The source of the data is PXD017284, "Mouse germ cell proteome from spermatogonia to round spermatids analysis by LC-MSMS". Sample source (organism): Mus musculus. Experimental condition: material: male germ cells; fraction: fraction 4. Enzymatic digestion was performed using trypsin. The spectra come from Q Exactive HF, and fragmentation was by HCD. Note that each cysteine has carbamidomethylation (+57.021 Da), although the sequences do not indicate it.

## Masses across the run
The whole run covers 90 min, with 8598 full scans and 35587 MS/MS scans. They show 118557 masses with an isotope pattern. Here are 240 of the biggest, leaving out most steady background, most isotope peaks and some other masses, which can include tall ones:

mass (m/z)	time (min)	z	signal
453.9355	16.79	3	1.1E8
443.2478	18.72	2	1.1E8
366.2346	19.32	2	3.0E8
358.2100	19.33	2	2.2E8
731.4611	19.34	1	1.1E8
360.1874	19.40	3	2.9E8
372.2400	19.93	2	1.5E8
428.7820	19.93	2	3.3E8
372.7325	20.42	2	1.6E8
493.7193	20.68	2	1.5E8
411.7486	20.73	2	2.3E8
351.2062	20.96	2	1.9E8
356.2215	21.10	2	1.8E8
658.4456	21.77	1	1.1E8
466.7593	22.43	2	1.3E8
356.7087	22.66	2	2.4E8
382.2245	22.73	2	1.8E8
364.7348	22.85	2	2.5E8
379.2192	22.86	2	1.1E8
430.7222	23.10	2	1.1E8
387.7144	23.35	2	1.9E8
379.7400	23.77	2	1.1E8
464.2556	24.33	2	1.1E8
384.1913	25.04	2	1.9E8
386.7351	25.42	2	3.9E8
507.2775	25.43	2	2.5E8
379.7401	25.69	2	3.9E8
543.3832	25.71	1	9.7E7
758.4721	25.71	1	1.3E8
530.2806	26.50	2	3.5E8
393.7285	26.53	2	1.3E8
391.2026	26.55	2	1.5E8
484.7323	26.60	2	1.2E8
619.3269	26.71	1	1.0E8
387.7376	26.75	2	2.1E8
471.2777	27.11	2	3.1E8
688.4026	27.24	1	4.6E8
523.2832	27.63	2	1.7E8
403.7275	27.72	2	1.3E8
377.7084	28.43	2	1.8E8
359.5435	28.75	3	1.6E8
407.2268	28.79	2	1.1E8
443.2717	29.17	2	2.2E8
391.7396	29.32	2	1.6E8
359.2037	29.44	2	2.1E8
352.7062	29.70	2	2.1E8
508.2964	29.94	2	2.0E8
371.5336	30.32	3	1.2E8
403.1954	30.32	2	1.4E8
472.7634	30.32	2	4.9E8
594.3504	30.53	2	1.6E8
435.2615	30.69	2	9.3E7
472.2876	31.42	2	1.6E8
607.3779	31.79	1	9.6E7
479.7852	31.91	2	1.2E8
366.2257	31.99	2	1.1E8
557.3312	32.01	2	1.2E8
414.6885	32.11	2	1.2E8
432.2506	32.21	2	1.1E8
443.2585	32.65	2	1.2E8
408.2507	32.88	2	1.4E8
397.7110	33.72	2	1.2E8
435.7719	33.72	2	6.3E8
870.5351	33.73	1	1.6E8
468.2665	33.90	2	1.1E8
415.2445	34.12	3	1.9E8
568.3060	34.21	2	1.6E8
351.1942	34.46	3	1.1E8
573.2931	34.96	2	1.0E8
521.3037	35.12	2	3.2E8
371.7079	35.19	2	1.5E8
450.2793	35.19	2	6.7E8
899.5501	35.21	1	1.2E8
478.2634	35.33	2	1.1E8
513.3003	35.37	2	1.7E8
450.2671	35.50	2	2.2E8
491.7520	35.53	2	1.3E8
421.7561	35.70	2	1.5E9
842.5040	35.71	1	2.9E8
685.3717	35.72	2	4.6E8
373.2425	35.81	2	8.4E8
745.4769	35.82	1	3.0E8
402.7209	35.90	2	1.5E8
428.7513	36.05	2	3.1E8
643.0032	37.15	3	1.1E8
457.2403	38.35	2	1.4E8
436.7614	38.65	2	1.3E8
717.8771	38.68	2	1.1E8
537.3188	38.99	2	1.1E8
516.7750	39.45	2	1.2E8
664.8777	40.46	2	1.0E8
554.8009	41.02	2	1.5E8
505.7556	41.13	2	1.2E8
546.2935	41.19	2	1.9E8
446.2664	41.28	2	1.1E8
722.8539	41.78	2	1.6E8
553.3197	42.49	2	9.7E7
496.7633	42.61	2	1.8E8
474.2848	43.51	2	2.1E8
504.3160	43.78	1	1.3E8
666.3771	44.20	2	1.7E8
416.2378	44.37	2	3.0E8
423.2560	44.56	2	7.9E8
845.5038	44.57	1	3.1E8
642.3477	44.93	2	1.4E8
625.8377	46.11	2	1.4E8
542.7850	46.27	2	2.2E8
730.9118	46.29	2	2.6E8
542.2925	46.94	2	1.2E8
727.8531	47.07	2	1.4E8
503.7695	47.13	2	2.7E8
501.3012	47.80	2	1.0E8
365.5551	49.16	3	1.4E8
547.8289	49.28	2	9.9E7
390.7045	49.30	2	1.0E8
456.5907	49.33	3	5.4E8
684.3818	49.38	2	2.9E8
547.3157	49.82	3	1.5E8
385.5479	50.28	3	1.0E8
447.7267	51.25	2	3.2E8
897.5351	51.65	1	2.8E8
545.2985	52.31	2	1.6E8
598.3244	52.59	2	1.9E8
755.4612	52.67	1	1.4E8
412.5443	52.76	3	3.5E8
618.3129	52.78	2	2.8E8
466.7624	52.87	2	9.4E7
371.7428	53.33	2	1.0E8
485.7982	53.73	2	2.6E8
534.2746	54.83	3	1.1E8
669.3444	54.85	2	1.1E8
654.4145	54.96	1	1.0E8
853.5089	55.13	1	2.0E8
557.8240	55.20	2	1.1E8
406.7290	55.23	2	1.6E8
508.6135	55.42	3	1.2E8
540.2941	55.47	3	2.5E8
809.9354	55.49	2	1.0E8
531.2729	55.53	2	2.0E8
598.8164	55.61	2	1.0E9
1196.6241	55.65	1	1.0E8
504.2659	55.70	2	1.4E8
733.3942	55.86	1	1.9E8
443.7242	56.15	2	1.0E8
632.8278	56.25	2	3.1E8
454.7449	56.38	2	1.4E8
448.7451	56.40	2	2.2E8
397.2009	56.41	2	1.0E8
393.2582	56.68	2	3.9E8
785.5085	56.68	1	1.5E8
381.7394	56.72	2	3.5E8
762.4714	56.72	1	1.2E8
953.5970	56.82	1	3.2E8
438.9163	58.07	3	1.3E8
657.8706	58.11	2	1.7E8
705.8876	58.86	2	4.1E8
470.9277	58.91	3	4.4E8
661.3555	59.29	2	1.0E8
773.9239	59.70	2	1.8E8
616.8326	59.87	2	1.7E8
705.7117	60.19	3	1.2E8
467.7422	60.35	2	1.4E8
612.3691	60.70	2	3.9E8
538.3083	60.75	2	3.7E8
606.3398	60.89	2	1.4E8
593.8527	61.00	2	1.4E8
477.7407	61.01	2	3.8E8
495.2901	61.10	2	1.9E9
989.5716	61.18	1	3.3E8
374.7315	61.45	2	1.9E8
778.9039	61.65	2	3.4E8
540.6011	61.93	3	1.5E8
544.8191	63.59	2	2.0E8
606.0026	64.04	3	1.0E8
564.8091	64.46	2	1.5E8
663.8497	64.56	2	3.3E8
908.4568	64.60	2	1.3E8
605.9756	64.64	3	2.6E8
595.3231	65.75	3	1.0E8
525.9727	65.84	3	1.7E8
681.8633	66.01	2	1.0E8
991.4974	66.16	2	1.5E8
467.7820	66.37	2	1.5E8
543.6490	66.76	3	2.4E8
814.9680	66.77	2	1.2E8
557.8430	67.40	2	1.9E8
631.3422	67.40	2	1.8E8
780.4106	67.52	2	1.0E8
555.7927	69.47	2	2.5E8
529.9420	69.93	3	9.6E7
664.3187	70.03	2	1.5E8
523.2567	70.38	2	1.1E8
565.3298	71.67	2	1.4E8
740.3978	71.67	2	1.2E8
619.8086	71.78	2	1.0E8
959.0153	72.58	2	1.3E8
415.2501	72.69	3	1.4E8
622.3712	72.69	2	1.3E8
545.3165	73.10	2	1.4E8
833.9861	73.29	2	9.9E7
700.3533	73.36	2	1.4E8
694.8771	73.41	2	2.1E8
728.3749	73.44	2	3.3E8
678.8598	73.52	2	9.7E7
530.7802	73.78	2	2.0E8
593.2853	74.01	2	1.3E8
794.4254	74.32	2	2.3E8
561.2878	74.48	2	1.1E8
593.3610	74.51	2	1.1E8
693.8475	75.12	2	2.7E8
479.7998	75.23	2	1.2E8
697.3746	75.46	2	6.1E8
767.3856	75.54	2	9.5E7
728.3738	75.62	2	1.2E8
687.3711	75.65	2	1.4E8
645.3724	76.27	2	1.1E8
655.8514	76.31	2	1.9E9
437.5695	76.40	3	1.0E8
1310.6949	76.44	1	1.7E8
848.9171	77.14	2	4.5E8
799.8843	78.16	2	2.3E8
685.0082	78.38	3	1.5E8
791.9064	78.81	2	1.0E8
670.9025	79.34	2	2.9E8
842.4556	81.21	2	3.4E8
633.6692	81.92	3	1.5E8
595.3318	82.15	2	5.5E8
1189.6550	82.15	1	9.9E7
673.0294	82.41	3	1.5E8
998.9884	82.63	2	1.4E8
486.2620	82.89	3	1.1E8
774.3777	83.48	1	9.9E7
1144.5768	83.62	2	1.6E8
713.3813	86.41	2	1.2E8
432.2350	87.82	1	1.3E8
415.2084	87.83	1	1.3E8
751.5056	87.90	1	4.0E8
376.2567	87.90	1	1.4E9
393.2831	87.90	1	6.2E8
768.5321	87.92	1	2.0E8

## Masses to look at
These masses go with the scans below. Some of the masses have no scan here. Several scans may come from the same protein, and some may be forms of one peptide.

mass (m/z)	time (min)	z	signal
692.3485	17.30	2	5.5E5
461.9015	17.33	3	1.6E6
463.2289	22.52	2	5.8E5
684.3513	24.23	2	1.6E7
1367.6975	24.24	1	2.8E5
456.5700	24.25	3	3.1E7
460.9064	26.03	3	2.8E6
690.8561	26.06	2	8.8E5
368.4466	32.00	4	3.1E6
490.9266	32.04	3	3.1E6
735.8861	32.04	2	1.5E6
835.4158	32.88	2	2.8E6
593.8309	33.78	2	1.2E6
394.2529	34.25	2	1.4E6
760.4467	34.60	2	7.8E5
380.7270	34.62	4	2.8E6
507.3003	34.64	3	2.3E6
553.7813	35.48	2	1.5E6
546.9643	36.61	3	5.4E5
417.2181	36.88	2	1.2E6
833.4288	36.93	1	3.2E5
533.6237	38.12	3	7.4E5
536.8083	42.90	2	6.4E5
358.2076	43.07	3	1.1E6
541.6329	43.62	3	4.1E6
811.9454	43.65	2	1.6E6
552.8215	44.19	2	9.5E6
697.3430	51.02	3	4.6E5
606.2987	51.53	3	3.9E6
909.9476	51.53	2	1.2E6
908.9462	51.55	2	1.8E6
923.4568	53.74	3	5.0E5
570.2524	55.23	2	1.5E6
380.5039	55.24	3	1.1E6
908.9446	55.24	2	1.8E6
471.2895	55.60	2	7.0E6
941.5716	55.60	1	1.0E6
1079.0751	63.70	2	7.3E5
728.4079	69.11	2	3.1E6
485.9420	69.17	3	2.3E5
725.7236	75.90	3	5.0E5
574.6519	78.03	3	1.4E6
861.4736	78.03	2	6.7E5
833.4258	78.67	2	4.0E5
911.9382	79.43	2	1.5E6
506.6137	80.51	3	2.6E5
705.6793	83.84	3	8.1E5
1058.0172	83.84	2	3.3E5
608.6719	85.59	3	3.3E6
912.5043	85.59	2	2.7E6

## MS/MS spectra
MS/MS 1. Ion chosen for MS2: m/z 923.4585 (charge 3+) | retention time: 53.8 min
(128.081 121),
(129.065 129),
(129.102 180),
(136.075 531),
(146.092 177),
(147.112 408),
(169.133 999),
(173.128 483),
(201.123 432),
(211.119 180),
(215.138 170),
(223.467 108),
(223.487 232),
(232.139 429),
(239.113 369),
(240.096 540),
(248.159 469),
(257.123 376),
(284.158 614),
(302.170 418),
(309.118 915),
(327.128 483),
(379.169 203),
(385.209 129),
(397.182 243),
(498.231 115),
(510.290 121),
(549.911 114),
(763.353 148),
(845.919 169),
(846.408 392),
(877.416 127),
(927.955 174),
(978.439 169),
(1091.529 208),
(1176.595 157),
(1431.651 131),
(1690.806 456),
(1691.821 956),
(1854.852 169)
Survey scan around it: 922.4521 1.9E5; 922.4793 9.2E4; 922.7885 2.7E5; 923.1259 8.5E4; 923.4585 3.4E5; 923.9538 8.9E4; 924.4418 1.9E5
Fragment ions: 136.075 is Imm-Y; 232.139 is y(2); 239.113 is b(2)-H2O; 240.096 is b(2)-NH3; 257.123 is b(2); 284.158 is internal PVS; 302.170 is internal STL; 327.128 is b(3)-NH3; 385.209 is internal PVST; 397.182 is b(4)-H2O; 498.231 is y(4); 763.353 is y(6); 845.919 is y(15)^2; 877.416 is y(7); 978.439 is y(8); 1091.529 is y(9); 1690.806 is y(15); 1691.821 is y(15) iso1
Peptide call: QQSAPVSTLYPSTSNLLTNHQHEGR selected as M+3 (confidence 85%)
From: Signal transducing adapter molecule 1 (Stam, P70297)

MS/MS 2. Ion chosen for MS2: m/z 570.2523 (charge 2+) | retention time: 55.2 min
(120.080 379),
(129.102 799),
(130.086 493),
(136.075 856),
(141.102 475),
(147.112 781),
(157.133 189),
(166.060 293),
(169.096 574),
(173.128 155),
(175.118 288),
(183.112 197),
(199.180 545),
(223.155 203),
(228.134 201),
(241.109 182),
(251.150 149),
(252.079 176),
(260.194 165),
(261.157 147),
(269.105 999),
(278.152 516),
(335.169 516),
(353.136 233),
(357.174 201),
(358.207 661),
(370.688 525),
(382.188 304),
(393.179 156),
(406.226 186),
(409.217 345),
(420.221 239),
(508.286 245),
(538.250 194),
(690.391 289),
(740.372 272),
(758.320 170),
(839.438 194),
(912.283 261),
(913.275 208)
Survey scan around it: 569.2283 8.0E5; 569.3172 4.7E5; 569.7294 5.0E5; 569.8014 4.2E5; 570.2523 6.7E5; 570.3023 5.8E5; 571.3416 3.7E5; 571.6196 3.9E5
Fragment ions: 120.080 is Imm-F; 129.102 is y(1)-H2O; 130.086 is y(1)-NH3; 147.112 is y(1); 241.109 is a(2); 269.105 is b(2); 278.152 is y(2); 382.188 is b(3); 393.179 is y(3); 758.320 is y(6)
Peptide call: MHIFSMN(deam)MK (confidence 98%)
From: SUMO-activating enzyme subunit 2 (Uba2, Q9Z1F9)

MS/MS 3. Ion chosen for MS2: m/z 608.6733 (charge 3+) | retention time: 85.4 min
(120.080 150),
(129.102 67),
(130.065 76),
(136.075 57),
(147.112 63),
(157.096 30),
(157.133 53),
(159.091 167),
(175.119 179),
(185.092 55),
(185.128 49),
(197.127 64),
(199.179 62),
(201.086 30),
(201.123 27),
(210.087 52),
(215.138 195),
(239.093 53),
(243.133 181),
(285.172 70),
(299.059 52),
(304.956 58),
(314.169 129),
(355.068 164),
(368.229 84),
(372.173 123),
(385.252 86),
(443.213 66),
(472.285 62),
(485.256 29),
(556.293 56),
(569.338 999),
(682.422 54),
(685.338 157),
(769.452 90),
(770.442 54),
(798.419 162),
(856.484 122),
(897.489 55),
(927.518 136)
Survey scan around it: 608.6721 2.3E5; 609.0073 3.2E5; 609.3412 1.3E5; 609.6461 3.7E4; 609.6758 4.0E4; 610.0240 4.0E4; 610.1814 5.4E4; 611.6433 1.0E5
Fragment ions: 157.096 is internal PS-CO; 157.133 is internal IA-CO; 175.119 is y(1); 185.092 is internal PS; 185.128 is internal IA; 201.086 is internal AE; 201.123 is internal SL; 215.138 is a(2); 243.133 is b(2); 285.172 is y(5)^2; 314.169 is internal EIA; 368.229 is y(3)-NH3; 372.173 is b(3); 385.252 is y(3); 443.213 is internal EEIA; 472.285 is y(4); 485.256 is b(4); 556.293 is b(5); 569.338 is y(5); 682.422 is y(6); 685.338 is b(6); 769.452 is y(7); 798.419 is b(7); 856.484 is y(8); 897.489 is b(8); 927.518 is y(9)
Peptide call: LEEIAELVASSLPSPLR (confidence 99%)
From: Serine/threonine-protein phosphatase 4 regulatory subunit 3A (Ppp4r3a, Q6P2K6)

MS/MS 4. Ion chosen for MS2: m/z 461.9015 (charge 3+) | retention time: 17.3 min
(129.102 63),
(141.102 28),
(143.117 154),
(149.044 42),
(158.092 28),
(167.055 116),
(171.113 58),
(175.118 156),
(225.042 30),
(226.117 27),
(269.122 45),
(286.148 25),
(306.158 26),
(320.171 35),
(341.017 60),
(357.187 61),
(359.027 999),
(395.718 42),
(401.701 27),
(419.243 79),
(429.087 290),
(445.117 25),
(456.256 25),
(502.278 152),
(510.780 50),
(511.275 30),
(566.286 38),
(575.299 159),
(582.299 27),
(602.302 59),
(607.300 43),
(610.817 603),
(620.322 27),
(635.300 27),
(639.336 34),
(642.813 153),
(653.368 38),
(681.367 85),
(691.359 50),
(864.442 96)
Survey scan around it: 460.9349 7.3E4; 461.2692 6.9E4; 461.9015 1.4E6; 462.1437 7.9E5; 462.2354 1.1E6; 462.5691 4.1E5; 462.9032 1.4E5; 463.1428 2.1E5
Fragment ions: 143.117 is a(2); 158.092 is y(1)-NH3; 171.113 is b(2); 175.118 is y(1); 306.158 is y(2); 357.187 is internal AER; 419.243 is y(3); 456.256 is b(4); 502.278 is y(4)-CH4SO; 575.299 is y(9)-CH4SO^2; 607.300 is y(9)^2; 610.817 is y(10)-CH4SO^2; 639.336 is y(5)-CH4SO; 642.813 is y(10)^2; 653.368 is a(6); 681.367 is b(6)
Peptide call: VAERPQHM(ox)LMR (confidence 99%)
From: Ribonucleoside-diphosphate reductase large subunit (Rrm1, P07742)

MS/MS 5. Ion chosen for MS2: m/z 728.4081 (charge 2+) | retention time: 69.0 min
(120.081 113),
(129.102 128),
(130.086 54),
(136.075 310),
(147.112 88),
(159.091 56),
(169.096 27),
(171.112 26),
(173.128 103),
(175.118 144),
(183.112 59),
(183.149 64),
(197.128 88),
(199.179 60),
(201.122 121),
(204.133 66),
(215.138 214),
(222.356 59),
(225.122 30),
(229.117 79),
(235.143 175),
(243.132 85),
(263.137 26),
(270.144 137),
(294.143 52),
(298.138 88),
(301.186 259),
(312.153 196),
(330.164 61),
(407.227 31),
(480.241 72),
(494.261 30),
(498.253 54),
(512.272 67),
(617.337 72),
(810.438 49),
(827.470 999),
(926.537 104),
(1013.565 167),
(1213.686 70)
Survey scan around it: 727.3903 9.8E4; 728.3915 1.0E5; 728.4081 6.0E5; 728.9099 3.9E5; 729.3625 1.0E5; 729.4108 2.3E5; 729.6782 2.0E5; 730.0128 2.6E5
Fragment ions: 171.112 is internal IG; 173.128 is internal IS-CO; 175.118 is y(1); 183.112 is internal IS-H2O; 197.128 is internal VP; 201.122 is internal IS; 215.138 is a(2); 225.122 is b(2)-H2O; 243.132 is b(2); 312.153 is b(3)-H2O; 330.164 is b(3); 512.272 is b(5)-H2O; 617.337 is y(7); 810.438 is y(9)-NH3; 827.470 is y(9); 926.537 is y(10); 1013.565 is y(11); 1213.686 is y(13)
Peptide call: EISLSVPIGGGASLR (confidence 99%)
From: Borealin (Cdca8, Q8BHX3)

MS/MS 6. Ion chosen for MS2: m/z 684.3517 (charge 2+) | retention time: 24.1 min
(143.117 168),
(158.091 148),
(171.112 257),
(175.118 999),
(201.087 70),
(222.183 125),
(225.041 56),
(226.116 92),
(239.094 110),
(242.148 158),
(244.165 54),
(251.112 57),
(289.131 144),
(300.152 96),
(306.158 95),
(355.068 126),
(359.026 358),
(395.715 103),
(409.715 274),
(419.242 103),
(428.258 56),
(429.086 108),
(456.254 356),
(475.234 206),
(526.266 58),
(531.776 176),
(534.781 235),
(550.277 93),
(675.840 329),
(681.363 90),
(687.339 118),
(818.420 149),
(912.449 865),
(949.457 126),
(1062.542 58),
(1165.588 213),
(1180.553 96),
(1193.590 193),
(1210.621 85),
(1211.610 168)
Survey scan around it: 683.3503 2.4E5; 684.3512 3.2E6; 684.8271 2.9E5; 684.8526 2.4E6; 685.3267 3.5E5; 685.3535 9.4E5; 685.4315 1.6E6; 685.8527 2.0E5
Relative to scan 4, this peptide measures about 15.99 Da lighter. Recurring here: scan 4's b(2), b(4), b(6), y(1), y(2) and y(3).
Fragment ions: 143.117 is a(2); 158.091 is y(1)-NH3; 171.112 is b(2); 175.118 is y(1); 201.087 is internal AE; 226.116 is internal PQ; 289.131 is y(2)-NH3; 300.152 is b(3); 306.158 is y(2); 409.715 is b(7)^2; 419.242 is y(3); 428.258 is a(4); 456.254 is b(4); 475.234 is b(8)^2; 526.266 is y(8)-NH3^2; 531.776 is b(9)^2; 534.781 is y(8)^2; 550.277 is y(4); 675.840 is precursor-NH3^2; 681.363 is b(6); 687.339 is y(5); 818.420 is b(7); 912.449 is y(7); 949.457 is b(8); 1062.542 is b(9); 1165.588 is a(10); 1180.553 is y(9)-NH3; 1193.590 is b(10)
Peptide call: VAERPQHMLMR (confidence 99%)
From: Ribonucleoside-diphosphate reductase large subunit (Rrm1, P07742)

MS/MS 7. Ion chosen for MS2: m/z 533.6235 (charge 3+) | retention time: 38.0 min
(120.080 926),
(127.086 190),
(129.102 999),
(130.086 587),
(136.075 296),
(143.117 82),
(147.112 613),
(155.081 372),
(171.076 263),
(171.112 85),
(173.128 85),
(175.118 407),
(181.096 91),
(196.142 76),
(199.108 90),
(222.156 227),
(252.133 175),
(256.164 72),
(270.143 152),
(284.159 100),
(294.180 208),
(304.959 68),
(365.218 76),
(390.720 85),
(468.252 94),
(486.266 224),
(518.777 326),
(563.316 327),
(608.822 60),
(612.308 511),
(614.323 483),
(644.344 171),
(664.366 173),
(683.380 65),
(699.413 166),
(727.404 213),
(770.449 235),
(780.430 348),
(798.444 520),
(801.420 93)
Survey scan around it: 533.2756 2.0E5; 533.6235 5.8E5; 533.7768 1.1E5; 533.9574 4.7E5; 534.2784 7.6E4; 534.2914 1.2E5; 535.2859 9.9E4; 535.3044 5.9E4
Fragment ions: 120.080 is Imm-F; 127.086 is b(2)-NH3^2; 129.102 is y(1)-H2O; 130.086 is y(1)-NH3; 147.112 is y(1); 171.112 is internal TP-CO; 181.096 is internal TP-H2O; 199.108 is internal TP; 252.133 is internal PTA-H2O; 270.143 is internal PTA; 294.180 is y(2); 365.218 is y(3); 390.720 is b(7)-H2O^2; 468.252 is b(8)^2; 486.266 is b(4); 518.777 is b(9)^2; 563.316 is y(5); 608.822 is b(11)-H2O^2; 614.323 is b(5); 644.344 is b(12)-H2O^2; 664.366 is y(6); 699.413 is a(6); 727.404 is b(6); 770.449 is a(7); 780.430 is b(7)-H2O; 798.444 is b(7); 801.420 is y(7)
Peptide call: RLSEQLAHTPTAFK (confidence 99%)
From: Phosphatidylinositol 4-kinase beta (Pi4kb, Q8BKC8)

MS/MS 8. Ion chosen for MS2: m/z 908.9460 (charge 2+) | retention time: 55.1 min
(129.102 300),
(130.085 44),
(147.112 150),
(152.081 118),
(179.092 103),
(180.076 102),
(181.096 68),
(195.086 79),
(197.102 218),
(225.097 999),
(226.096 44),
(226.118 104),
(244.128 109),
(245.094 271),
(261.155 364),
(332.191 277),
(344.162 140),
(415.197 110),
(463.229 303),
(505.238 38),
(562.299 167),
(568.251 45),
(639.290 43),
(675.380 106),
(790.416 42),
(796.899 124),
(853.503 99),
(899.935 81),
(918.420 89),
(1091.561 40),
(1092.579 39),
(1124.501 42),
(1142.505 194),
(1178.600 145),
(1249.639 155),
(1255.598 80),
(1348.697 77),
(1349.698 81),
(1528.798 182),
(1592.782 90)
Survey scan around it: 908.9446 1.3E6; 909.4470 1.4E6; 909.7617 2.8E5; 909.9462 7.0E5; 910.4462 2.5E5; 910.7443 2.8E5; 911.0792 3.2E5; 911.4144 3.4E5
Fragment ions: 129.102 is y(1)-H2O; 130.085 is y(1)-NH3; 147.112 is y(1); 197.102 is a(2); 225.097 is b(2); 244.128 is y(2)-NH3; 245.094 is internal PM(ox); 261.155 is y(2); 332.191 is y(3); 344.162 is internal PM(ox)V; 415.197 is internal PM(ox)VA; 463.229 is y(4); 505.238 is b(10)-H2O^2; 562.299 is y(5); 568.251 is b(5); 639.290 is b(6); 675.380 is y(6); 790.416 is y(7); 796.899 is y(15)^2; 899.935 is precursor-H2O^2; 1091.561 is y(10); 1124.501 is b(11)-H2O; 1142.505 is b(11); 1178.600 is y(11); 1249.639 is y(12); 1255.598 is b(12); 1348.697 is y(13); 1349.698 is y(13) iso1; 1528.798 is y(15)-CH4SO; 1592.782 is y(15)
Peptide call: HSPM(ox)VASSTLDIVMANK (confidence 99%)
From: Ribonucleoside-diphosphate reductase large subunit (Rrm1, P07742)

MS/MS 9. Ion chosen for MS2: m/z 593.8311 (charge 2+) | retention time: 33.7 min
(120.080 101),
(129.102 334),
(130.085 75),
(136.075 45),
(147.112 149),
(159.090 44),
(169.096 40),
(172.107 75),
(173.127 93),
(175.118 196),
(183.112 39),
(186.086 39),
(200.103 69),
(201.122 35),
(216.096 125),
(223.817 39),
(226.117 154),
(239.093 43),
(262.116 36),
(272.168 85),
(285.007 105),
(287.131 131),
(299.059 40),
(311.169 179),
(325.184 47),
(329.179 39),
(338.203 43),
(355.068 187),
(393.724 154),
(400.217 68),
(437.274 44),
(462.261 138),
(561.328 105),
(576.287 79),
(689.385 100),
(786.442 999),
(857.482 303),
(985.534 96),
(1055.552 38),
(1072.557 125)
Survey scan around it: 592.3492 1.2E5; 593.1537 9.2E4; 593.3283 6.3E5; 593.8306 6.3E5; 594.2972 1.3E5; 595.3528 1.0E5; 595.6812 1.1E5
Fragment ions: 169.096 is internal AP; 172.107 is internal QA-CO; 173.127 is a(2); 175.118 is y(1); 183.112 is b(2)-H2O; 200.103 is internal QA; 201.122 is b(2); 216.096 is internal SQ; 226.117 is internal PQ; 272.168 is y(5)-H2O^2; 287.131 is internal SQA; 311.169 is b(3)-H2O; 325.184 is internal PQV; 329.179 is b(3); 393.724 is y(7)^2; 400.217 is b(4); 462.261 is y(4); 561.328 is y(5); 689.385 is y(6); 786.442 is y(7); 857.482 is y(8); 985.534 is y(9); 1055.552 is y(10)-NH3; 1072.557 is y(10)
Peptide call: ISQAPQVSISR selected as M+1 (confidence 99%)
From: Homeobox protein ARX (Arx, O35085)

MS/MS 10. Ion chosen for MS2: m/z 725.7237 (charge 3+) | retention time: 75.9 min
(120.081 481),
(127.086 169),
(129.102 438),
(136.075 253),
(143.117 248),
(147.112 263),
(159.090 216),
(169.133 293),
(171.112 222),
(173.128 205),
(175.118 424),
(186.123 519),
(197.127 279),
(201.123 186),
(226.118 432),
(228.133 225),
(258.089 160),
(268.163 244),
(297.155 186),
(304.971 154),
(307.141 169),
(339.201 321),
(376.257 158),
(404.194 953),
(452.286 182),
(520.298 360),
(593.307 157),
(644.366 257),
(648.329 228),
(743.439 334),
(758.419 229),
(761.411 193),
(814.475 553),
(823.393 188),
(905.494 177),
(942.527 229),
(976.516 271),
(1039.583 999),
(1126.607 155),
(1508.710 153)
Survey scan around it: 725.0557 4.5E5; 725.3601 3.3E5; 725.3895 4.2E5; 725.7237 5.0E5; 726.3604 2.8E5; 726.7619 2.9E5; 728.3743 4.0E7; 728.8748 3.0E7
Fragment ions: 120.081 is Imm-F; 143.117 is internal AV-CO; 171.112 is internal AV; 175.118 is y(1); 226.118 is b(2)-H2O; 228.133 is internal NL; 297.155 is internal PQA; 520.298 is y(9)^2; 644.366 is y(5); 648.329 is b(6); 743.439 is y(6); 761.411 is b(7); 814.475 is y(7); 942.527 is y(8); 976.516 is b(9); 1039.583 is y(9); 1126.607 is y(10)
Peptide call: KDFASVLTNASPQAVNLLER selected as M+2 (confidence 99%)
From: Mitogen-activated protein kinase 12 (Mapk12, O08911)

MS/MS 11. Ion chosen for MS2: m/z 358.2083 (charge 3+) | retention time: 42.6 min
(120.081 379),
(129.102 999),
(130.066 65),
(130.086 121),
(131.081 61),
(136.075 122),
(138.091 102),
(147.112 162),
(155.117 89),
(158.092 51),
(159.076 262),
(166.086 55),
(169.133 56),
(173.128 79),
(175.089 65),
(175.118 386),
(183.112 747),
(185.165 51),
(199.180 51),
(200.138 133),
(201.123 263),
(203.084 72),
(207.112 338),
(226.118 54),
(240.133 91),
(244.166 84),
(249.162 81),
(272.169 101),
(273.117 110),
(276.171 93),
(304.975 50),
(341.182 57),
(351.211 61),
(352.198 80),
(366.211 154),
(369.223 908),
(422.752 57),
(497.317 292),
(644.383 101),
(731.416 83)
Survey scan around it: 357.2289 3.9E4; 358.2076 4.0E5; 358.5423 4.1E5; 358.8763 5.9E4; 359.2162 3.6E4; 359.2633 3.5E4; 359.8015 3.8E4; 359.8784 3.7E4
Fragment ions: 120.081 is Imm-F; 158.092 is y(1)-NH3; 175.118 is y(1); 201.123 is a(2); 249.162 is y(4)^2; 272.169 is y(2); 276.171 is internal FK; 351.211 is y(3)-H2O; 352.198 is y(3)-NH3; 366.211 is y(6)^2; 369.223 is y(3); 422.752 is y(7)^2; 497.317 is y(4); 644.383 is y(5); 731.416 is y(6)
Peptide call: EVLSFKPPR (confidence 99%)
From: Mitogen-activated protein kinase 12 (Mapk12, O08911)

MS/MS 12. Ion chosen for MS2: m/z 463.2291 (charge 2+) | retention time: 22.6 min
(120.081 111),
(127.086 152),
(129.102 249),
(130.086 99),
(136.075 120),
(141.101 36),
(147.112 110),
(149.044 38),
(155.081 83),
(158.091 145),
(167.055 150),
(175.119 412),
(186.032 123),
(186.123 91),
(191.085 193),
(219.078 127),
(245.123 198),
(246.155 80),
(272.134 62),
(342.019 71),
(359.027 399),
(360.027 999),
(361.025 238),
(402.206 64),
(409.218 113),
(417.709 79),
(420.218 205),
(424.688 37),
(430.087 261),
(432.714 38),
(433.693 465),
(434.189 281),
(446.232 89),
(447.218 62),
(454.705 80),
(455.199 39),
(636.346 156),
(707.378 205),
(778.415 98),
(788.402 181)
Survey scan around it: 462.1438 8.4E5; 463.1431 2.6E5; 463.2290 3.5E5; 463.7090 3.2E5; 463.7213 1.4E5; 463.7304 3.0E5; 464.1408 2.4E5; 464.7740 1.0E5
Fragment ions: 136.075 is Imm-Y; 155.081 is b(2)-CH4SO; 158.091 is y(1)-NH3; 175.119 is y(1); 191.085 is a(2); 219.078 is b(2); 246.155 is y(2); 409.218 is y(3); 636.346 is y(5); 707.378 is y(6); 778.415 is y(7)
Peptide call: M(ox)AANLYAR (confidence 99%)
From: Coatomer subunit beta (Copb1, Q9JIF7)

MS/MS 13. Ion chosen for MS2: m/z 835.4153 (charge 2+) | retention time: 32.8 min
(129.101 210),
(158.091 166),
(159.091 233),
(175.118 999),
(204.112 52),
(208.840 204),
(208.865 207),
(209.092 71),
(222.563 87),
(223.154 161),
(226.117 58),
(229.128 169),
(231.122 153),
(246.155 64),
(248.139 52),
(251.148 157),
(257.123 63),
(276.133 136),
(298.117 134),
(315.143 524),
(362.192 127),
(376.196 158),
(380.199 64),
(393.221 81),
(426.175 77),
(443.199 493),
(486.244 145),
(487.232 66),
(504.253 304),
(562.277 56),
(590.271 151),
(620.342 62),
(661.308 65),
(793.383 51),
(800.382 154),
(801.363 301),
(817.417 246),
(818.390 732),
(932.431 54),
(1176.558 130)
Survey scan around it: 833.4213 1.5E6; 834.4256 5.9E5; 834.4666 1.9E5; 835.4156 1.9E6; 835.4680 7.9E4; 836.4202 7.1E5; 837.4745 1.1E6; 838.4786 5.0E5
Fragment ions: 129.101 is y(1)-H2O; 226.117 is b(2)-NH3; 362.192 is b(3)-H2O; 380.199 is b(3); 800.382 is y(8)-NH3; 817.417 is y(8); 932.431 is y(9); 1176.558 is y(11)
Peptide call: NKHIMIDLGTGNNNK selected as M+1 (confidence 40%); alternatively N(deam)KHIMIDLGTGNNNK (confidence 20%); alternatively NKHIMIDLGTGNNN(deam)K (confidence 10%)
The extra dalton could be deamidation or an isotope peak.
From: Thioredoxin-like protein 4A (Txnl4a, P83877), if the peptide is right

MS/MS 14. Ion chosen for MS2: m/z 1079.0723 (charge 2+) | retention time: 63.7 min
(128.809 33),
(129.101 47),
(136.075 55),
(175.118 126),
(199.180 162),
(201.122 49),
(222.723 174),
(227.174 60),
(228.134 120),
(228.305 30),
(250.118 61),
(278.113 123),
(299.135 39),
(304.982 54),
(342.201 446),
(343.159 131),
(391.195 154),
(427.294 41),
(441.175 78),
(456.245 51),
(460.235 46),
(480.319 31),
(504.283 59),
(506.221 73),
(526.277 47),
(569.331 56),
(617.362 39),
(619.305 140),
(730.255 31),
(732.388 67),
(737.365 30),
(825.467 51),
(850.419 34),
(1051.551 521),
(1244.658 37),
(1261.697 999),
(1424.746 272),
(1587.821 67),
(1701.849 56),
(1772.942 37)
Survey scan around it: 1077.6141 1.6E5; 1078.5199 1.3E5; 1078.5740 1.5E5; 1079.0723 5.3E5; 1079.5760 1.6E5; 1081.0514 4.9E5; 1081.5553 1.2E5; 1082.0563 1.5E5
Fragment ions: 136.075 is Imm-Y; 175.118 is y(1); 199.180 is a(2); 201.122 is internal LS; 227.174 is b(2); 228.134 is internal IN; 250.118 is internal NY-CO; 278.113 is internal NY; 342.201 is b(3); 343.159 is internal DIN; 391.195 is internal INY; 441.175 is internal NYY; 456.245 is internal IDIN; 504.283 is y(4); 506.221 is internal DINY; 526.277 is y(9)^2; 569.331 is b(5); 617.362 is y(5); 732.388 is b(6); 825.467 is y(7); 1051.551 is y(9); 1244.658 is y(11)-NH3; 1261.697 is y(11); 1424.746 is y(12); 1587.821 is y(13); 1701.849 is y(14)
Peptide call: IIDINYYPIPEAHLSNKR selected as M+1 (confidence 99%)
From: Ribonucleoside-diphosphate reductase large subunit (Rrm1, P07742)

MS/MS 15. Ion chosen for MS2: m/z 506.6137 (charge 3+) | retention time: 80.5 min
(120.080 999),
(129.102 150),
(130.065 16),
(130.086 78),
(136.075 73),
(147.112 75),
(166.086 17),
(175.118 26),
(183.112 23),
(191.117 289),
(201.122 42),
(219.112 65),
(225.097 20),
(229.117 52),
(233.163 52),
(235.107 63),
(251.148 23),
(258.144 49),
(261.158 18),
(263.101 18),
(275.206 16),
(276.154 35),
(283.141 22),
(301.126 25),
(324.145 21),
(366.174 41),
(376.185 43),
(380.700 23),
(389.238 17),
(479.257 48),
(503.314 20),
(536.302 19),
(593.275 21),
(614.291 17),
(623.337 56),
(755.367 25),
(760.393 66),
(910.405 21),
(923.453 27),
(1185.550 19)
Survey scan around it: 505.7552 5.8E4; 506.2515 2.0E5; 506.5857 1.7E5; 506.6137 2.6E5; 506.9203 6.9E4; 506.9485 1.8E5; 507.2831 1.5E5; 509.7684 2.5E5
Fragment ions: 120.080 is Imm-F; 129.102 is y(1)-H2O; 130.086 is y(1)-NH3; 147.112 is y(1); 201.122 is internal LD-CO; 229.117 is internal LD; 233.163 is internal IF-CO; 251.148 is b(2); 261.158 is internal IF; 275.206 is y(2); 366.174 is b(3); 376.185 is internal DIF; 479.257 is b(4); 503.314 is y(4); 755.367 is b(6)
Peptide call: HLDIFEFLDLKK (confidence 95%)
From: Ribonucleoside-diphosphate reductase large subunit (Rrm1, P07742)

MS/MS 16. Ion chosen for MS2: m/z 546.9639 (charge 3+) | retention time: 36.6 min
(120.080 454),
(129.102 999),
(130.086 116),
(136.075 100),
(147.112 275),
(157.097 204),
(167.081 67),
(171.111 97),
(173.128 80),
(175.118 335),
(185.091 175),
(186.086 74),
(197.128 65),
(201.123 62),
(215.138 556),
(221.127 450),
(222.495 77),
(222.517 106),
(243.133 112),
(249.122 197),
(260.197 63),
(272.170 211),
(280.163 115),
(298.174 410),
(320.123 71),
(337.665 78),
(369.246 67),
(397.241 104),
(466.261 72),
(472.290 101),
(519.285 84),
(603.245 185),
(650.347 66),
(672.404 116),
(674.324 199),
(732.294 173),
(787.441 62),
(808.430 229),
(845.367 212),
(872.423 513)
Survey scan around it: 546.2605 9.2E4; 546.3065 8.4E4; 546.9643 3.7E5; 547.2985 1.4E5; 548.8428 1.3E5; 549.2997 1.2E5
Fragment ions: 175.118 is y(1); 215.138 is a(2); 243.133 is b(2); 272.170 is y(2); 280.163 is internal PSL-H2O; 298.174 is internal PSL; 337.665 is y(6)^2; 397.241 is internal PSLV; 650.347 is y(12)^2; 674.324 is y(6); 808.430 is y(8)-CH4SO; 872.423 is y(8)
Peptide call: LEPSLVKPTPGM(ox)TPR (confidence 90%)
From: Borealin (Cdca8, Q8BHX3)

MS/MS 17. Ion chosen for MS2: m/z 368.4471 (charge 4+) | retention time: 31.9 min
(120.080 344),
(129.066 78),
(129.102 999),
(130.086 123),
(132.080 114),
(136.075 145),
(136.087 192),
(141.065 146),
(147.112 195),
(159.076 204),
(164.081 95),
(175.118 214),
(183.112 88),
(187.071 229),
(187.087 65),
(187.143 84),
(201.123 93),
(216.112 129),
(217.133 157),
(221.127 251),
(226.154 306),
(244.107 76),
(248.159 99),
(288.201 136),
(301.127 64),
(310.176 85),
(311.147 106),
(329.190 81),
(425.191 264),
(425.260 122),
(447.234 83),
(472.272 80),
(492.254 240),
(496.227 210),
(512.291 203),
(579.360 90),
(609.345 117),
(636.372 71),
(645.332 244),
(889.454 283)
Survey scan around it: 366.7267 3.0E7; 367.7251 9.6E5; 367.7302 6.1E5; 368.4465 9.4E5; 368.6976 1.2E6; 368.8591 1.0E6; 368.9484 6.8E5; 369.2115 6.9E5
Fragment ions: 120.080 is Imm-F; 129.066 is b(2); 129.102 is y(1)-H2O; 130.086 is y(1)-NH3; 136.075 is Imm-Y; 147.112 is y(1); 310.176 is y(2); 447.234 is y(3); 645.332 is y(5); 889.454 is y(7)
Peptide call: AGEVPKPFPTHYK (confidence 99%)
From: Poly(ADP-ribose) glycohydrolase (Parg, O88622)

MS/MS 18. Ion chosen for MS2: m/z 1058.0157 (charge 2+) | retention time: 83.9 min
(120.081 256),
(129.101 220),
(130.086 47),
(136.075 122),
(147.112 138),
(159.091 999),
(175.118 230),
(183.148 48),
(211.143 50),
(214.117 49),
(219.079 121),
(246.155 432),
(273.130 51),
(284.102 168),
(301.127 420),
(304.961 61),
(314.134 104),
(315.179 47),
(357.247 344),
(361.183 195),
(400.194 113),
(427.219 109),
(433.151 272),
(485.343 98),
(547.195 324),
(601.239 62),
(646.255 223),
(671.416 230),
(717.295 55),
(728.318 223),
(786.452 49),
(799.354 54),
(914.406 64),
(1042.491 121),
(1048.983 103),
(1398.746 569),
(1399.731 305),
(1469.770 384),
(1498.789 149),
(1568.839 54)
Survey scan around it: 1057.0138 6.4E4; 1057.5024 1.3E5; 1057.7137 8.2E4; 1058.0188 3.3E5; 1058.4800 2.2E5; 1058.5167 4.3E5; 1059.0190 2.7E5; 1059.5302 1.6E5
Fragment ions: 129.101 is y(1)-H2O; 130.086 is y(1)-NH3; 147.112 is y(1); 159.091 is Imm-W; 183.148 is internal PL-CO; 211.143 is internal PL; 214.117 is internal NV; 219.079 is a(2); 301.127 is internal WN; 314.134 is internal PTD; 315.179 is internal WK; 357.247 is y(3); 400.194 is internal WNV; 427.219 is internal PTDL; 433.151 is b(3); 485.343 is y(4); 547.195 is b(4); 646.255 is b(5); 671.416 is y(5); 717.295 is b(6); 728.318 is internal PTDLWD; 786.452 is y(6); 1398.746 is y(11); 1469.770 is y(12); 1568.839 is y(13)
Peptide call: DMWNVAPTDLWDWKPLK (confidence 99%)
From: Ribonucleoside-diphosphate reductase large subunit (Rrm1, P07742)

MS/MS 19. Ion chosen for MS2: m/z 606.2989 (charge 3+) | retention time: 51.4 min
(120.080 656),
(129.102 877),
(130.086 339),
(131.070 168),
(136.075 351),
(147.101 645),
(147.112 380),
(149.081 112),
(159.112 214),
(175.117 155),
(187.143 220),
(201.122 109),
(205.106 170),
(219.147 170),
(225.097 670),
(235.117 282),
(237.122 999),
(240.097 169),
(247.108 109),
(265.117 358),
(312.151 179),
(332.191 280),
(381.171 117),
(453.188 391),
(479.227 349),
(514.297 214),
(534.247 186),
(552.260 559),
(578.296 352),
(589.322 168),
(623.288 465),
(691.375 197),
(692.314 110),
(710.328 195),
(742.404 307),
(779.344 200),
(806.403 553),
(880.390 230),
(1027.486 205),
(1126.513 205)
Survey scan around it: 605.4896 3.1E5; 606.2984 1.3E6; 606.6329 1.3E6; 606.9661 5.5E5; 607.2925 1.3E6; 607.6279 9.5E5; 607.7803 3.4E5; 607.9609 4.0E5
The same neutral mass as scan 8, at another charge, but 4 min earlier. A modification may sit on another residue here, which would move the fragments between the two sites. The peaks in common include that scan's b(2), y(1) and y(3).
Fragment ions: 129.102 is y(1)-H2O; 130.086 is y(1)-NH3; 147.112 is y(1); 225.097 is b(2); 247.108 is internal VM(ox); 312.151 is b(6)^2; 332.191 is y(3); 453.188 is b(4); 479.227 is y(4); 514.297 is y(5)-CH4SO; 534.247 is b(5)-H2O; 552.260 is b(5); 578.296 is y(5); 623.288 is b(6); 691.375 is y(6); 692.314 is b(7)-H2O; 710.328 is b(7); 742.404 is y(7)-CH4SO; 779.344 is b(8)-H2O; 806.403 is y(7); 880.390 is b(9)-H2O; 1126.513 is b(11)
Peptide call: HSPMVASSTLDIVM(ox)ANK (confidence 99%)
From: Ribonucleoside-diphosphate reductase large subunit (Rrm1, P07742)

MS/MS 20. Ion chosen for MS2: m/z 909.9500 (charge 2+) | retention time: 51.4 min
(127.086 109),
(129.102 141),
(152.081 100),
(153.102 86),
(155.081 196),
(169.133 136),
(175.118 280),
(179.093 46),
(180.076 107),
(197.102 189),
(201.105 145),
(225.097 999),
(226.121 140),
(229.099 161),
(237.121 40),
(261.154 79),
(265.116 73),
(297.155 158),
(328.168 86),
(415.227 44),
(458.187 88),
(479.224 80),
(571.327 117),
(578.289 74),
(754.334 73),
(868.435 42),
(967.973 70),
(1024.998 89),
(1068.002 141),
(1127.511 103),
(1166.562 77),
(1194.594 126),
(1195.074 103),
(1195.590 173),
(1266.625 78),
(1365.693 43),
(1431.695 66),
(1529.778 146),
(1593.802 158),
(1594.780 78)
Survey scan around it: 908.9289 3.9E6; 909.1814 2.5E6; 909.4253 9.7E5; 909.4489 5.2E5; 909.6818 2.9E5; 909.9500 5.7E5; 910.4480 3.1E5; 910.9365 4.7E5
Fragment ions: 129.102 is y(1)-H2O; 197.102 is a(2); 225.097 is b(2); 261.154 is y(2); 328.168 is internal PMV; 415.227 is y(4)-CH4SO; 479.224 is y(4); 578.289 is y(5); 1194.594 is y(11); 1195.590 is y(11) iso1
Peptide call: HSPMVASSTLDIVM(ox)ANK selected as M+2 (confidence 85%)
From: Ribonucleoside-diphosphate reductase large subunit (Rrm1, P07742)

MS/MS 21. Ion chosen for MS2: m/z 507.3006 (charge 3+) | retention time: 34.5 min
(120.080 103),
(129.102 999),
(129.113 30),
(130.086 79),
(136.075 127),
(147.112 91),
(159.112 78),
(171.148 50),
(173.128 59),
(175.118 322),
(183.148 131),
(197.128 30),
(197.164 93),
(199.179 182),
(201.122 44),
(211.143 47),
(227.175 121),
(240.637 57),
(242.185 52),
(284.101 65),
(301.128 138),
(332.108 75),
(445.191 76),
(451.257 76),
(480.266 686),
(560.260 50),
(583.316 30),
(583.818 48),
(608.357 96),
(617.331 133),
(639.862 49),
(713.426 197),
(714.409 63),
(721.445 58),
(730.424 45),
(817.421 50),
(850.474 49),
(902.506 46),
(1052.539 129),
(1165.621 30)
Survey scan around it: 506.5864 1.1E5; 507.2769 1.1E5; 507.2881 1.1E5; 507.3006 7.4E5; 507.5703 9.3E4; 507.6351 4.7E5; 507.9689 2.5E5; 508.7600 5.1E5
Fragment ions: 129.113 is Imm-R; 175.118 is y(1); 240.637 is y(4)^2; 242.185 is b(2); 332.108 is internal SDE; 445.191 is internal LSDE; 480.266 is y(4); 583.316 is y(10)^2; 608.357 is y(5); 639.862 is y(11)^2; 721.445 is y(6); 850.474 is y(7); 1052.539 is y(9); 1165.621 is y(10)
Peptide call: KLILSDELKPAHR (confidence 99%)
From: Phosphatidylinositol 4-kinase beta (Pi4kb, Q8BKC8)

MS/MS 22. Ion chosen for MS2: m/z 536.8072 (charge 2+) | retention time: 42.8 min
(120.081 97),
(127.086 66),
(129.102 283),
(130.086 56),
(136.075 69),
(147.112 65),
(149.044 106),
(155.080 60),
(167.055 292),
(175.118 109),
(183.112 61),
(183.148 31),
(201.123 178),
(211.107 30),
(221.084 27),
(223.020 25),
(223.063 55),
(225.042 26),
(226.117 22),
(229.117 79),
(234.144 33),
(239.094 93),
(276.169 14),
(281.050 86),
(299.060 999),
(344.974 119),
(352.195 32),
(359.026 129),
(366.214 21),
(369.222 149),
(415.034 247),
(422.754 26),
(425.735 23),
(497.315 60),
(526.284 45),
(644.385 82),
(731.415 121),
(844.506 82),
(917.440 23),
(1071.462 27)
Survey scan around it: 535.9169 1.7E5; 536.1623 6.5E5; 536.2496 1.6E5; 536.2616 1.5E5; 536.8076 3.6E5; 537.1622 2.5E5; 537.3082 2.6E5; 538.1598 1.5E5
Same neutral mass as scan 11, at another charge and at about the same time. Recurring here: that scan's y(1), y(3), y(4), y(5), y(6), y(6)^2 and y(7)^2.
Fragment ions: 120.081 is Imm-F; 175.118 is y(1); 201.123 is a(2); 211.107 is b(2)-H2O; 229.117 is b(2); 352.195 is y(3)-NH3; 366.214 is y(6)^2; 369.222 is y(3); 422.754 is y(7)^2; 497.315 is y(4); 644.385 is y(5); 731.415 is y(6); 844.506 is y(7)
Peptide call: EVLSFKPPR (confidence 99%)
From: Mitogen-activated protein kinase 12 (Mapk12, O08911)

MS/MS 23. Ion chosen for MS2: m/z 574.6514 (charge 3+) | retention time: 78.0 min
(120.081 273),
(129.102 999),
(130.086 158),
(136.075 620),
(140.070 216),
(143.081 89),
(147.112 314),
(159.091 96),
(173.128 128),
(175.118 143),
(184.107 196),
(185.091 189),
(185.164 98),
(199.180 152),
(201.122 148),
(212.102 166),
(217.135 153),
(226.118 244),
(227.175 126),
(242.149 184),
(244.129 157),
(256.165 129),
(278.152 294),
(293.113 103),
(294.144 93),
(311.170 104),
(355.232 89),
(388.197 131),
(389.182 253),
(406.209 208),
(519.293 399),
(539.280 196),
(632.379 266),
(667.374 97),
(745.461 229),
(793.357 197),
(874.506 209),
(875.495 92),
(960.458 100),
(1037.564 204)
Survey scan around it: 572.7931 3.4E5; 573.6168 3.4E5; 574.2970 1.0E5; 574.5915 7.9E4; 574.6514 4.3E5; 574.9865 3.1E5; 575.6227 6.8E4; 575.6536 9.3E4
Fragment ions: 129.102 is y(1)-H2O; 130.086 is y(1)-NH3; 136.075 is Imm-Y; 147.112 is y(1); 173.128 is internal TV-CO; 199.180 is internal LL-CO; 201.122 is internal TV; 212.102 is b(2)-H2O; 227.175 is internal LL; 242.149 is internal LQ; 244.129 is internal DK; 278.152 is y(2); 293.113 is internal YE; 311.170 is b(3)-H2O; 355.232 is internal LLQ; 388.197 is y(3)-H2O; 389.182 is y(3)-NH3; 406.209 is y(3); 519.293 is y(4); 539.280 is b(5)-H2O; 632.379 is y(5); 667.374 is b(6)-H2O; 745.461 is y(6); 874.506 is y(7); 960.458 is b(8)-NH3; 1037.564 is y(8)
Peptide call: QTVLDKYELLLQMK (confidence 99%)
From: Vacuolar protein sorting-associated protein 37A (Vps37a, Q8CHS8)

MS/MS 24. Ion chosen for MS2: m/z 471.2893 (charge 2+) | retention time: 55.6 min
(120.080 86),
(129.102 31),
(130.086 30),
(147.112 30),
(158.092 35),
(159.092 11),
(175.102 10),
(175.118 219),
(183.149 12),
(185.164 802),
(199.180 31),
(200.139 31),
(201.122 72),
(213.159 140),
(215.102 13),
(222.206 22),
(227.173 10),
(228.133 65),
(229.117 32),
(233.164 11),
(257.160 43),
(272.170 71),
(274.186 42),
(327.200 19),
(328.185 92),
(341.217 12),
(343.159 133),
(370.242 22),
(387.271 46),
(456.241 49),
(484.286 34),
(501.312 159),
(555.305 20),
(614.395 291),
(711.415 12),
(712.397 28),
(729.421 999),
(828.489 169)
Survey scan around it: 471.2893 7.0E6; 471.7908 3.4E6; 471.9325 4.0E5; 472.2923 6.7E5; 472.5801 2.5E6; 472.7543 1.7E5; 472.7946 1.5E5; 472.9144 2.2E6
Fragment ions: 158.092 is y(1)-NH3; 175.118 is y(1); 185.164 is a(2); 200.139 is internal IN-CO; 201.122 is internal DI-CO; 213.159 is b(2); 215.102 is internal VD; 228.133 is internal IN; 229.117 is internal DI; 257.160 is y(2)-NH3; 274.186 is y(2); 327.200 is internal NLV; 328.185 is b(3); 341.217 is internal INL; 343.159 is internal DIN; 370.242 is y(3)-NH3; 387.271 is y(3); 456.241 is internal DINL; 484.286 is y(4)-NH3; 501.312 is y(4); 614.395 is y(5); 711.415 is y(6)-H2O; 712.397 is y(6)-NH3; 729.421 is y(6); 828.489 is y(7)
Peptide call: LVDINLVR (confidence 99%)
From: F-box only protein 38 (Fbxo38, Q8BMI0)

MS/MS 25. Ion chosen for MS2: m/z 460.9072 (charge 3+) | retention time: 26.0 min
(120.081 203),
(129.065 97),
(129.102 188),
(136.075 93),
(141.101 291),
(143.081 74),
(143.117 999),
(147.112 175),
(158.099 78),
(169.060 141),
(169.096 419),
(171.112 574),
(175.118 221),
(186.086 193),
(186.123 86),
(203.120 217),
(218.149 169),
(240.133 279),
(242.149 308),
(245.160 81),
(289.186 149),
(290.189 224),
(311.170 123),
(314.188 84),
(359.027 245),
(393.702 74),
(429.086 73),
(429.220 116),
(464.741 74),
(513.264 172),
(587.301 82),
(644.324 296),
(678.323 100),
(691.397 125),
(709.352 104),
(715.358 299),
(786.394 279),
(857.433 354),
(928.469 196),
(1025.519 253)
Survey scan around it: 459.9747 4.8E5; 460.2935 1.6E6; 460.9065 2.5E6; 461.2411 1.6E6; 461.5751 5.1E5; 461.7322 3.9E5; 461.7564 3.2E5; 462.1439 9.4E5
Fragment ions: 120.081 is Imm-F; 129.065 is internal AG; 141.101 is internal PA-CO; 143.081 is internal AA; 143.117 is a(2); 169.096 is internal PA; 171.112 is b(2); 175.118 is y(1); 186.086 is internal GQ; 240.133 is internal PAA; 311.170 is internal PAAA; 393.702 is y(7)^2; 429.220 is y(8)^2; 464.741 is y(9)^2; 513.264 is y(10)^2; 587.301 is y(4); 644.324 is y(5); 715.358 is y(6); 786.394 is y(7); 857.433 is y(8); 928.469 is y(9); 1025.519 is y(10)
Peptide call: AVGQPAAAAGHFQR (confidence 99%)
From: 40-kDa huntingtin-associated protein (F8a1, Q00558)

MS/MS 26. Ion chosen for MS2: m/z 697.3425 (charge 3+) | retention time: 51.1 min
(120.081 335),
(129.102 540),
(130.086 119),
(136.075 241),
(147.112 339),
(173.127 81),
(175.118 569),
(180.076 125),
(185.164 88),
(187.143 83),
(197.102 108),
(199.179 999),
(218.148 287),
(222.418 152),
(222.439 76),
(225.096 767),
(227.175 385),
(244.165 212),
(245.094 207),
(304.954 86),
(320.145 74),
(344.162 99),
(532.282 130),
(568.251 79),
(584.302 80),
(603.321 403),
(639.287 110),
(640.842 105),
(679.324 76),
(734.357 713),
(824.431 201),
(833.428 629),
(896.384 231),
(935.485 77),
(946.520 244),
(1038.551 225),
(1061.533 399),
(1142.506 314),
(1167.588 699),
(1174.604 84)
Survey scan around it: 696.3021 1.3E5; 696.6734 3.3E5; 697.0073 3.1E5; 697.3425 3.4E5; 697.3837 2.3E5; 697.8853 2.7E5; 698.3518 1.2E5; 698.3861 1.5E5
Fragment ions: 175.118 is y(1); 197.102 is a(2); 225.096 is b(2); 245.094 is internal PM(ox); 320.145 is b(6)^2; 344.162 is internal PM(ox)V; 532.282 is y(4); 568.251 is b(5); 603.321 is y(5); 639.287 is b(6); 734.357 is y(6); 833.428 is y(7); 896.384 is b(9)-H2O; 946.520 is y(8); 1061.533 is y(9); 1142.506 is b(11); 1174.604 is y(10)
Peptide call: HSPM(ox)VASSTLDIVMANKDR selected as M+2 (confidence 95%)
From: Ribonucleoside-diphosphate reductase large subunit (Rrm1, P07742)

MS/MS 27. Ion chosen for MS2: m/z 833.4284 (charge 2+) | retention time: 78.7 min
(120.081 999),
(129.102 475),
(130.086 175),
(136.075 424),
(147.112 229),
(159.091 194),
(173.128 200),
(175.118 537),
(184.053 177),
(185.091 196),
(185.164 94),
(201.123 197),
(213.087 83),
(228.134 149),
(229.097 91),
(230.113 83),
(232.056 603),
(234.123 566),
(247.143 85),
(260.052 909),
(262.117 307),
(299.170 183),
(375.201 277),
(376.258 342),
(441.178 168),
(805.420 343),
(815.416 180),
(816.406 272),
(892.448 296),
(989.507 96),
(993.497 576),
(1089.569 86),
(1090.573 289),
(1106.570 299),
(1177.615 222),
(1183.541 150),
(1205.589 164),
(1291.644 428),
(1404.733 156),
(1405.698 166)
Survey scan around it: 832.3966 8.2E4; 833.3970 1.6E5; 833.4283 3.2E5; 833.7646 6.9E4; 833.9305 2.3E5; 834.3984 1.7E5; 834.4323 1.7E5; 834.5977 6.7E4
Fragment ions: 120.081 is Imm-F; 136.075 is Imm-Y; 175.118 is y(1); 185.091 is internal SP; 228.134 is internal LN; 234.123 is a(2); 262.117 is b(2); 299.170 is internal LNA; 375.201 is b(3); 805.420 is y(6); 892.448 is y(7); 993.497 is y(8); 1106.570 is y(9); 1177.615 is y(10); 1291.644 is y(11); 1404.733 is y(12)
Peptide call: NFLNALTSPIEYQR (confidence 99%)
From: Triple functional domain protein (Trio, Q0KL02)

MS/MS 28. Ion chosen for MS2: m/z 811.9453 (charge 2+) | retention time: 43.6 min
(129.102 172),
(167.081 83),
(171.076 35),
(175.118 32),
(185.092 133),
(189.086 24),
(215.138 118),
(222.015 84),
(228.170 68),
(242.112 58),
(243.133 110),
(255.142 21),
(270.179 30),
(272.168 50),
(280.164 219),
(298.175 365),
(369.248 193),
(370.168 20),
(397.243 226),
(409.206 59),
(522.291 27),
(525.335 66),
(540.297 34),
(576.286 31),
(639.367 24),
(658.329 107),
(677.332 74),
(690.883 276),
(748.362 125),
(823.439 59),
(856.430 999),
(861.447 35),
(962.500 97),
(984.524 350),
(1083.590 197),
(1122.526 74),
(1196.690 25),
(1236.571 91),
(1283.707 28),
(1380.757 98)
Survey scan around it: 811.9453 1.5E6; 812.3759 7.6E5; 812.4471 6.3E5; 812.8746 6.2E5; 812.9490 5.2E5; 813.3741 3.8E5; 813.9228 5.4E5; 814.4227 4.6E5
Compared with scan 16, this peptide measures about 15.99 Da lighter. Shared peaks include scan 16's b(2), y(1) and y(2). Moved by the same mass: scan 16's y(6) to 658.329, y(8) to 856.430.
Fragment ions: 167.081 is internal PS-H2O; 175.118 is y(1); 185.092 is internal PS; 215.138 is a(2); 228.170 is internal VK; 243.133 is b(2); 255.142 is y(2)-NH3; 272.168 is y(2); 280.164 is internal PSL-H2O; 298.175 is internal PSL; 397.243 is internal PSLV; 409.206 is b(4)-H2O; 522.291 is b(5)-H2O; 525.335 is internal PSLVK; 540.297 is b(5); 639.367 is b(6); 658.329 is y(6); 690.883 is y(13)^2; 856.430 is y(8); 984.524 is y(9); 1083.590 is y(10); 1283.707 is y(12); 1380.757 is y(13)
Peptide call: LEPSLVKPTPGMTPR (confidence 99%)
From: Borealin (Cdca8, Q8BHX3)
Another precursor seems to contribute: TSAQNCTLATTWNR/2 at m/z 812.37, with 189.086 is b(2); 576.286 is y(4); 677.332 is y(5); 861.447 is y(7); 962.500 is y(8); 1122.526 is y(9); 1236.571 is y(10)

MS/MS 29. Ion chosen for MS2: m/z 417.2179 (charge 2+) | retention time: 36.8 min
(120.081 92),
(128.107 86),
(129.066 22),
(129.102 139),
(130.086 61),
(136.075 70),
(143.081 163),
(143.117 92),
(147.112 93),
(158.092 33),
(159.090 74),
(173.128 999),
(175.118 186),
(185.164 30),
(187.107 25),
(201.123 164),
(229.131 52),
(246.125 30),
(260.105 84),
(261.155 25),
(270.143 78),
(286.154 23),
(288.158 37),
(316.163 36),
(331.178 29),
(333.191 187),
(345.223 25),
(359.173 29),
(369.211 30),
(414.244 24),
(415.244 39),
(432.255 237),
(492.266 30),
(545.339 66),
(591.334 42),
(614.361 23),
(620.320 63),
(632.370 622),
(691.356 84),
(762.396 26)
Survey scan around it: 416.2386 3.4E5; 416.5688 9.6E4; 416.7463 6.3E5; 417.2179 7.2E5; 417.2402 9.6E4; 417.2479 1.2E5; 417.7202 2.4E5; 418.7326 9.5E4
Fragment ions: 129.102 is y(1)-H2O; 130.086 is y(1)-NH3; 143.081 is b(2); 147.112 is y(1); 159.090 is Imm-W; 260.105 is internal AGM; 316.163 is y(2)-NH3; 333.191 is y(2); 359.173 is internal AGMV; 432.255 is y(3); 620.320 is y(5); 691.356 is y(6); 762.396 is y(7)
Peptide call: AAAGMVWK (confidence 99%)
From: Deoxynucleotidyltransferase terminal-interacting protein 1 (Dnttip1, Q99LB0)

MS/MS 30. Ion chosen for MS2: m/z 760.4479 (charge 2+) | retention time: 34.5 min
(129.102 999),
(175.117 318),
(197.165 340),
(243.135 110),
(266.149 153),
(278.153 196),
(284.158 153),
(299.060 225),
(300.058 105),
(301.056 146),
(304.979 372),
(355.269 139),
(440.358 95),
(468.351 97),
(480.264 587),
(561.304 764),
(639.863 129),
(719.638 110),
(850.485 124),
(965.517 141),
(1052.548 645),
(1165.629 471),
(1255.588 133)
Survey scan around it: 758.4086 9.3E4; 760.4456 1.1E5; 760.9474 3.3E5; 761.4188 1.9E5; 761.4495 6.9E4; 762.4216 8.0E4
The same neutral mass as scan 21, in a different charge state and at about the same time. Recurring here: that scan's y(1), y(4), y(7), y(9), y(10) and y(11)^2.
Fragment ions: 175.117 is y(1); 243.135 is internal EL; 355.269 is b(3); 440.358 is a(4); 468.351 is b(4); 480.264 is y(4); 639.863 is y(11)^2; 850.485 is y(7); 965.517 is y(8); 1052.548 is y(9); 1165.629 is y(10)
Peptide call: KLILSDELKPAHR (confidence 99%)
From: Phosphatidylinositol 4-kinase beta (Pi4kb, Q8BKC8)

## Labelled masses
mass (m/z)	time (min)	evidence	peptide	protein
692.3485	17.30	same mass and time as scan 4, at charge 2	VAERPQHM(ox)LMR	Rrm1
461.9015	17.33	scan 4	VAERPQHM(ox)LMR	Rrm1
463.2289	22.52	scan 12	M(ox)AANLYAR	Copb1
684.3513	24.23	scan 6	VAERPQHMLMR	Rrm1
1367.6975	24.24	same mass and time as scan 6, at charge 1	VAERPQHMLMR	Rrm1
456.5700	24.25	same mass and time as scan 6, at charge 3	VAERPQHMLMR	Rrm1
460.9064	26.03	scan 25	AVGQPAAAAGHFQR	F8a1
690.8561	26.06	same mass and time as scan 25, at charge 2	AVGQPAAAAGHFQR	F8a1
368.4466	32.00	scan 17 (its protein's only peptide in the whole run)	AGEVPKPFPTHYK	Parg (rests on one peptide)
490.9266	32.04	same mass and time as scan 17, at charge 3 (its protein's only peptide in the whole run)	AGEVPKPFPTHYK	Parg (rests on one peptide)
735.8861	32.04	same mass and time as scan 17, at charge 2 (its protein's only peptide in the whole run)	AGEVPKPFPTHYK	Parg (rests on one peptide)
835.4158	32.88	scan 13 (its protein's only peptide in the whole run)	NKHIMIDLGTGNNNK selected as M+1 (only a guess)	Txnl4a, if the peptide is right (rests on one peptide)
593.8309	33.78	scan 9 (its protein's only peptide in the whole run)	ISQAPQVSISR selected as M+1	Arx (rests on one peptide)
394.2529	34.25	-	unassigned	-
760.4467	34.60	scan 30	KLILSDELKPAHR	Pi4kb
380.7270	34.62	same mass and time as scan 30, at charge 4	KLILSDELKPAHR	Pi4kb
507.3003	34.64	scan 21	KLILSDELKPAHR	Pi4kb
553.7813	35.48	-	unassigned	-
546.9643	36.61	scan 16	LEPSLVKPTPGM(ox)TPR	Cdca8
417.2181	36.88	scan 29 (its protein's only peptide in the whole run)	AAAGMVWK	Dnttip1 (rests on one peptide)
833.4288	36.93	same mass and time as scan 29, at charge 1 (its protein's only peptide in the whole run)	AAAGMVWK	Dnttip1 (rests on one peptide)
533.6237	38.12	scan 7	RLSEQLAHTPTAFK	Pi4kb
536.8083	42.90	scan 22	EVLSFKPPR	Mapk12
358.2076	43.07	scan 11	EVLSFKPPR	Mapk12
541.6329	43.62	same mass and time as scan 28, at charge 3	LEPSLVKPTPGMTPR	Cdca8
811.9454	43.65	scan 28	LEPSLVKPTPGMTPR	Cdca8
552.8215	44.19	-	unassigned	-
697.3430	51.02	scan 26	HSPM(ox)VASSTLDIVMANKDR selected as M+2	Rrm1
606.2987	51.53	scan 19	HSPMVASSTLDIVM(ox)ANK	Rrm1
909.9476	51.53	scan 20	HSPMVASSTLDIVM(ox)ANK selected as M+2	Rrm1
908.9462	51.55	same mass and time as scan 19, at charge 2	HSPMVASSTLDIVM(ox)ANK	Rrm1
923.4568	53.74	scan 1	QQSAPVSTLYPSTSNLLTNHQHEGR selected as M+3	Stam
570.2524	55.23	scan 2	MHIFSMN(deam)MK	Uba2
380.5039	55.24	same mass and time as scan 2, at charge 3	MHIFSMN(deam)MK	Uba2
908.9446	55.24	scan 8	HSPM(ox)VASSTLDIVMANK	Rrm1
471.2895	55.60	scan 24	LVDINLVR	Fbxo38
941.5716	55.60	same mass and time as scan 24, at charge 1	LVDINLVR	Fbxo38
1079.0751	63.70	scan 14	IIDINYYPIPEAHLSNKR selected as M+1	Rrm1
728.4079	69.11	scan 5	EISLSVPIGGGASLR	Cdca8
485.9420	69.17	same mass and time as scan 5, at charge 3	EISLSVPIGGGASLR	Cdca8
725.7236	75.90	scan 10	KDFASVLTNASPQAVNLLER selected as M+2	Mapk12
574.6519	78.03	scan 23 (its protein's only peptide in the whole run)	QTVLDKYELLLQMK	Vps37a (rests on one peptide)
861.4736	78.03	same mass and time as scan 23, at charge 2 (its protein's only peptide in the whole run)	QTVLDKYELLLQMK	Vps37a (rests on one peptide)
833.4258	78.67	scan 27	NFLNALTSPIEYQR	Trio
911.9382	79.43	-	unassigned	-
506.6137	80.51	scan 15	HLDIFEFLDLKK	Rrm1
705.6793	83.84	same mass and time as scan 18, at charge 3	DMWNVAPTDLWDWKPLK	Rrm1
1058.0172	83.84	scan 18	DMWNVAPTDLWDWKPLK	Rrm1
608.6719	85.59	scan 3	LEEIAELVASSLPSPLR	Ppp4r3a
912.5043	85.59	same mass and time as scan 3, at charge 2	LEEIAELVASSLPSPLR	Ppp4r3a

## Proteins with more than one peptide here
- Scans 4, 6, 8, 14, 15, 18, 19, 20 and 26: 6 peptides of Ribonucleoside-diphosphate reductase large subunit (Rrm1, P07742). These scans cover residues 112-130, 163-173, 305-316, 480-497 and 569-585 of its 792 residues.
- Scans 5, 16 and 28: 2 peptides of Borealin (Cdca8, Q8BHX3). These scans cover residues 186-200 and 235-249 of its 289 residues.
- Scans 7, 21 and 30: 2 peptides of Phosphatidylinositol 4-kinase beta (Pi4kb, Q8BKC8). These scans cover residues 238-250 and 509-522 of its 816 residues.
- Scans 10, 11 and 22: 2 peptides of Mitogen-activated protein kinase 12 (Mapk12, O08911). These scans cover residues 271-290 and 347-355 of its 367 residues.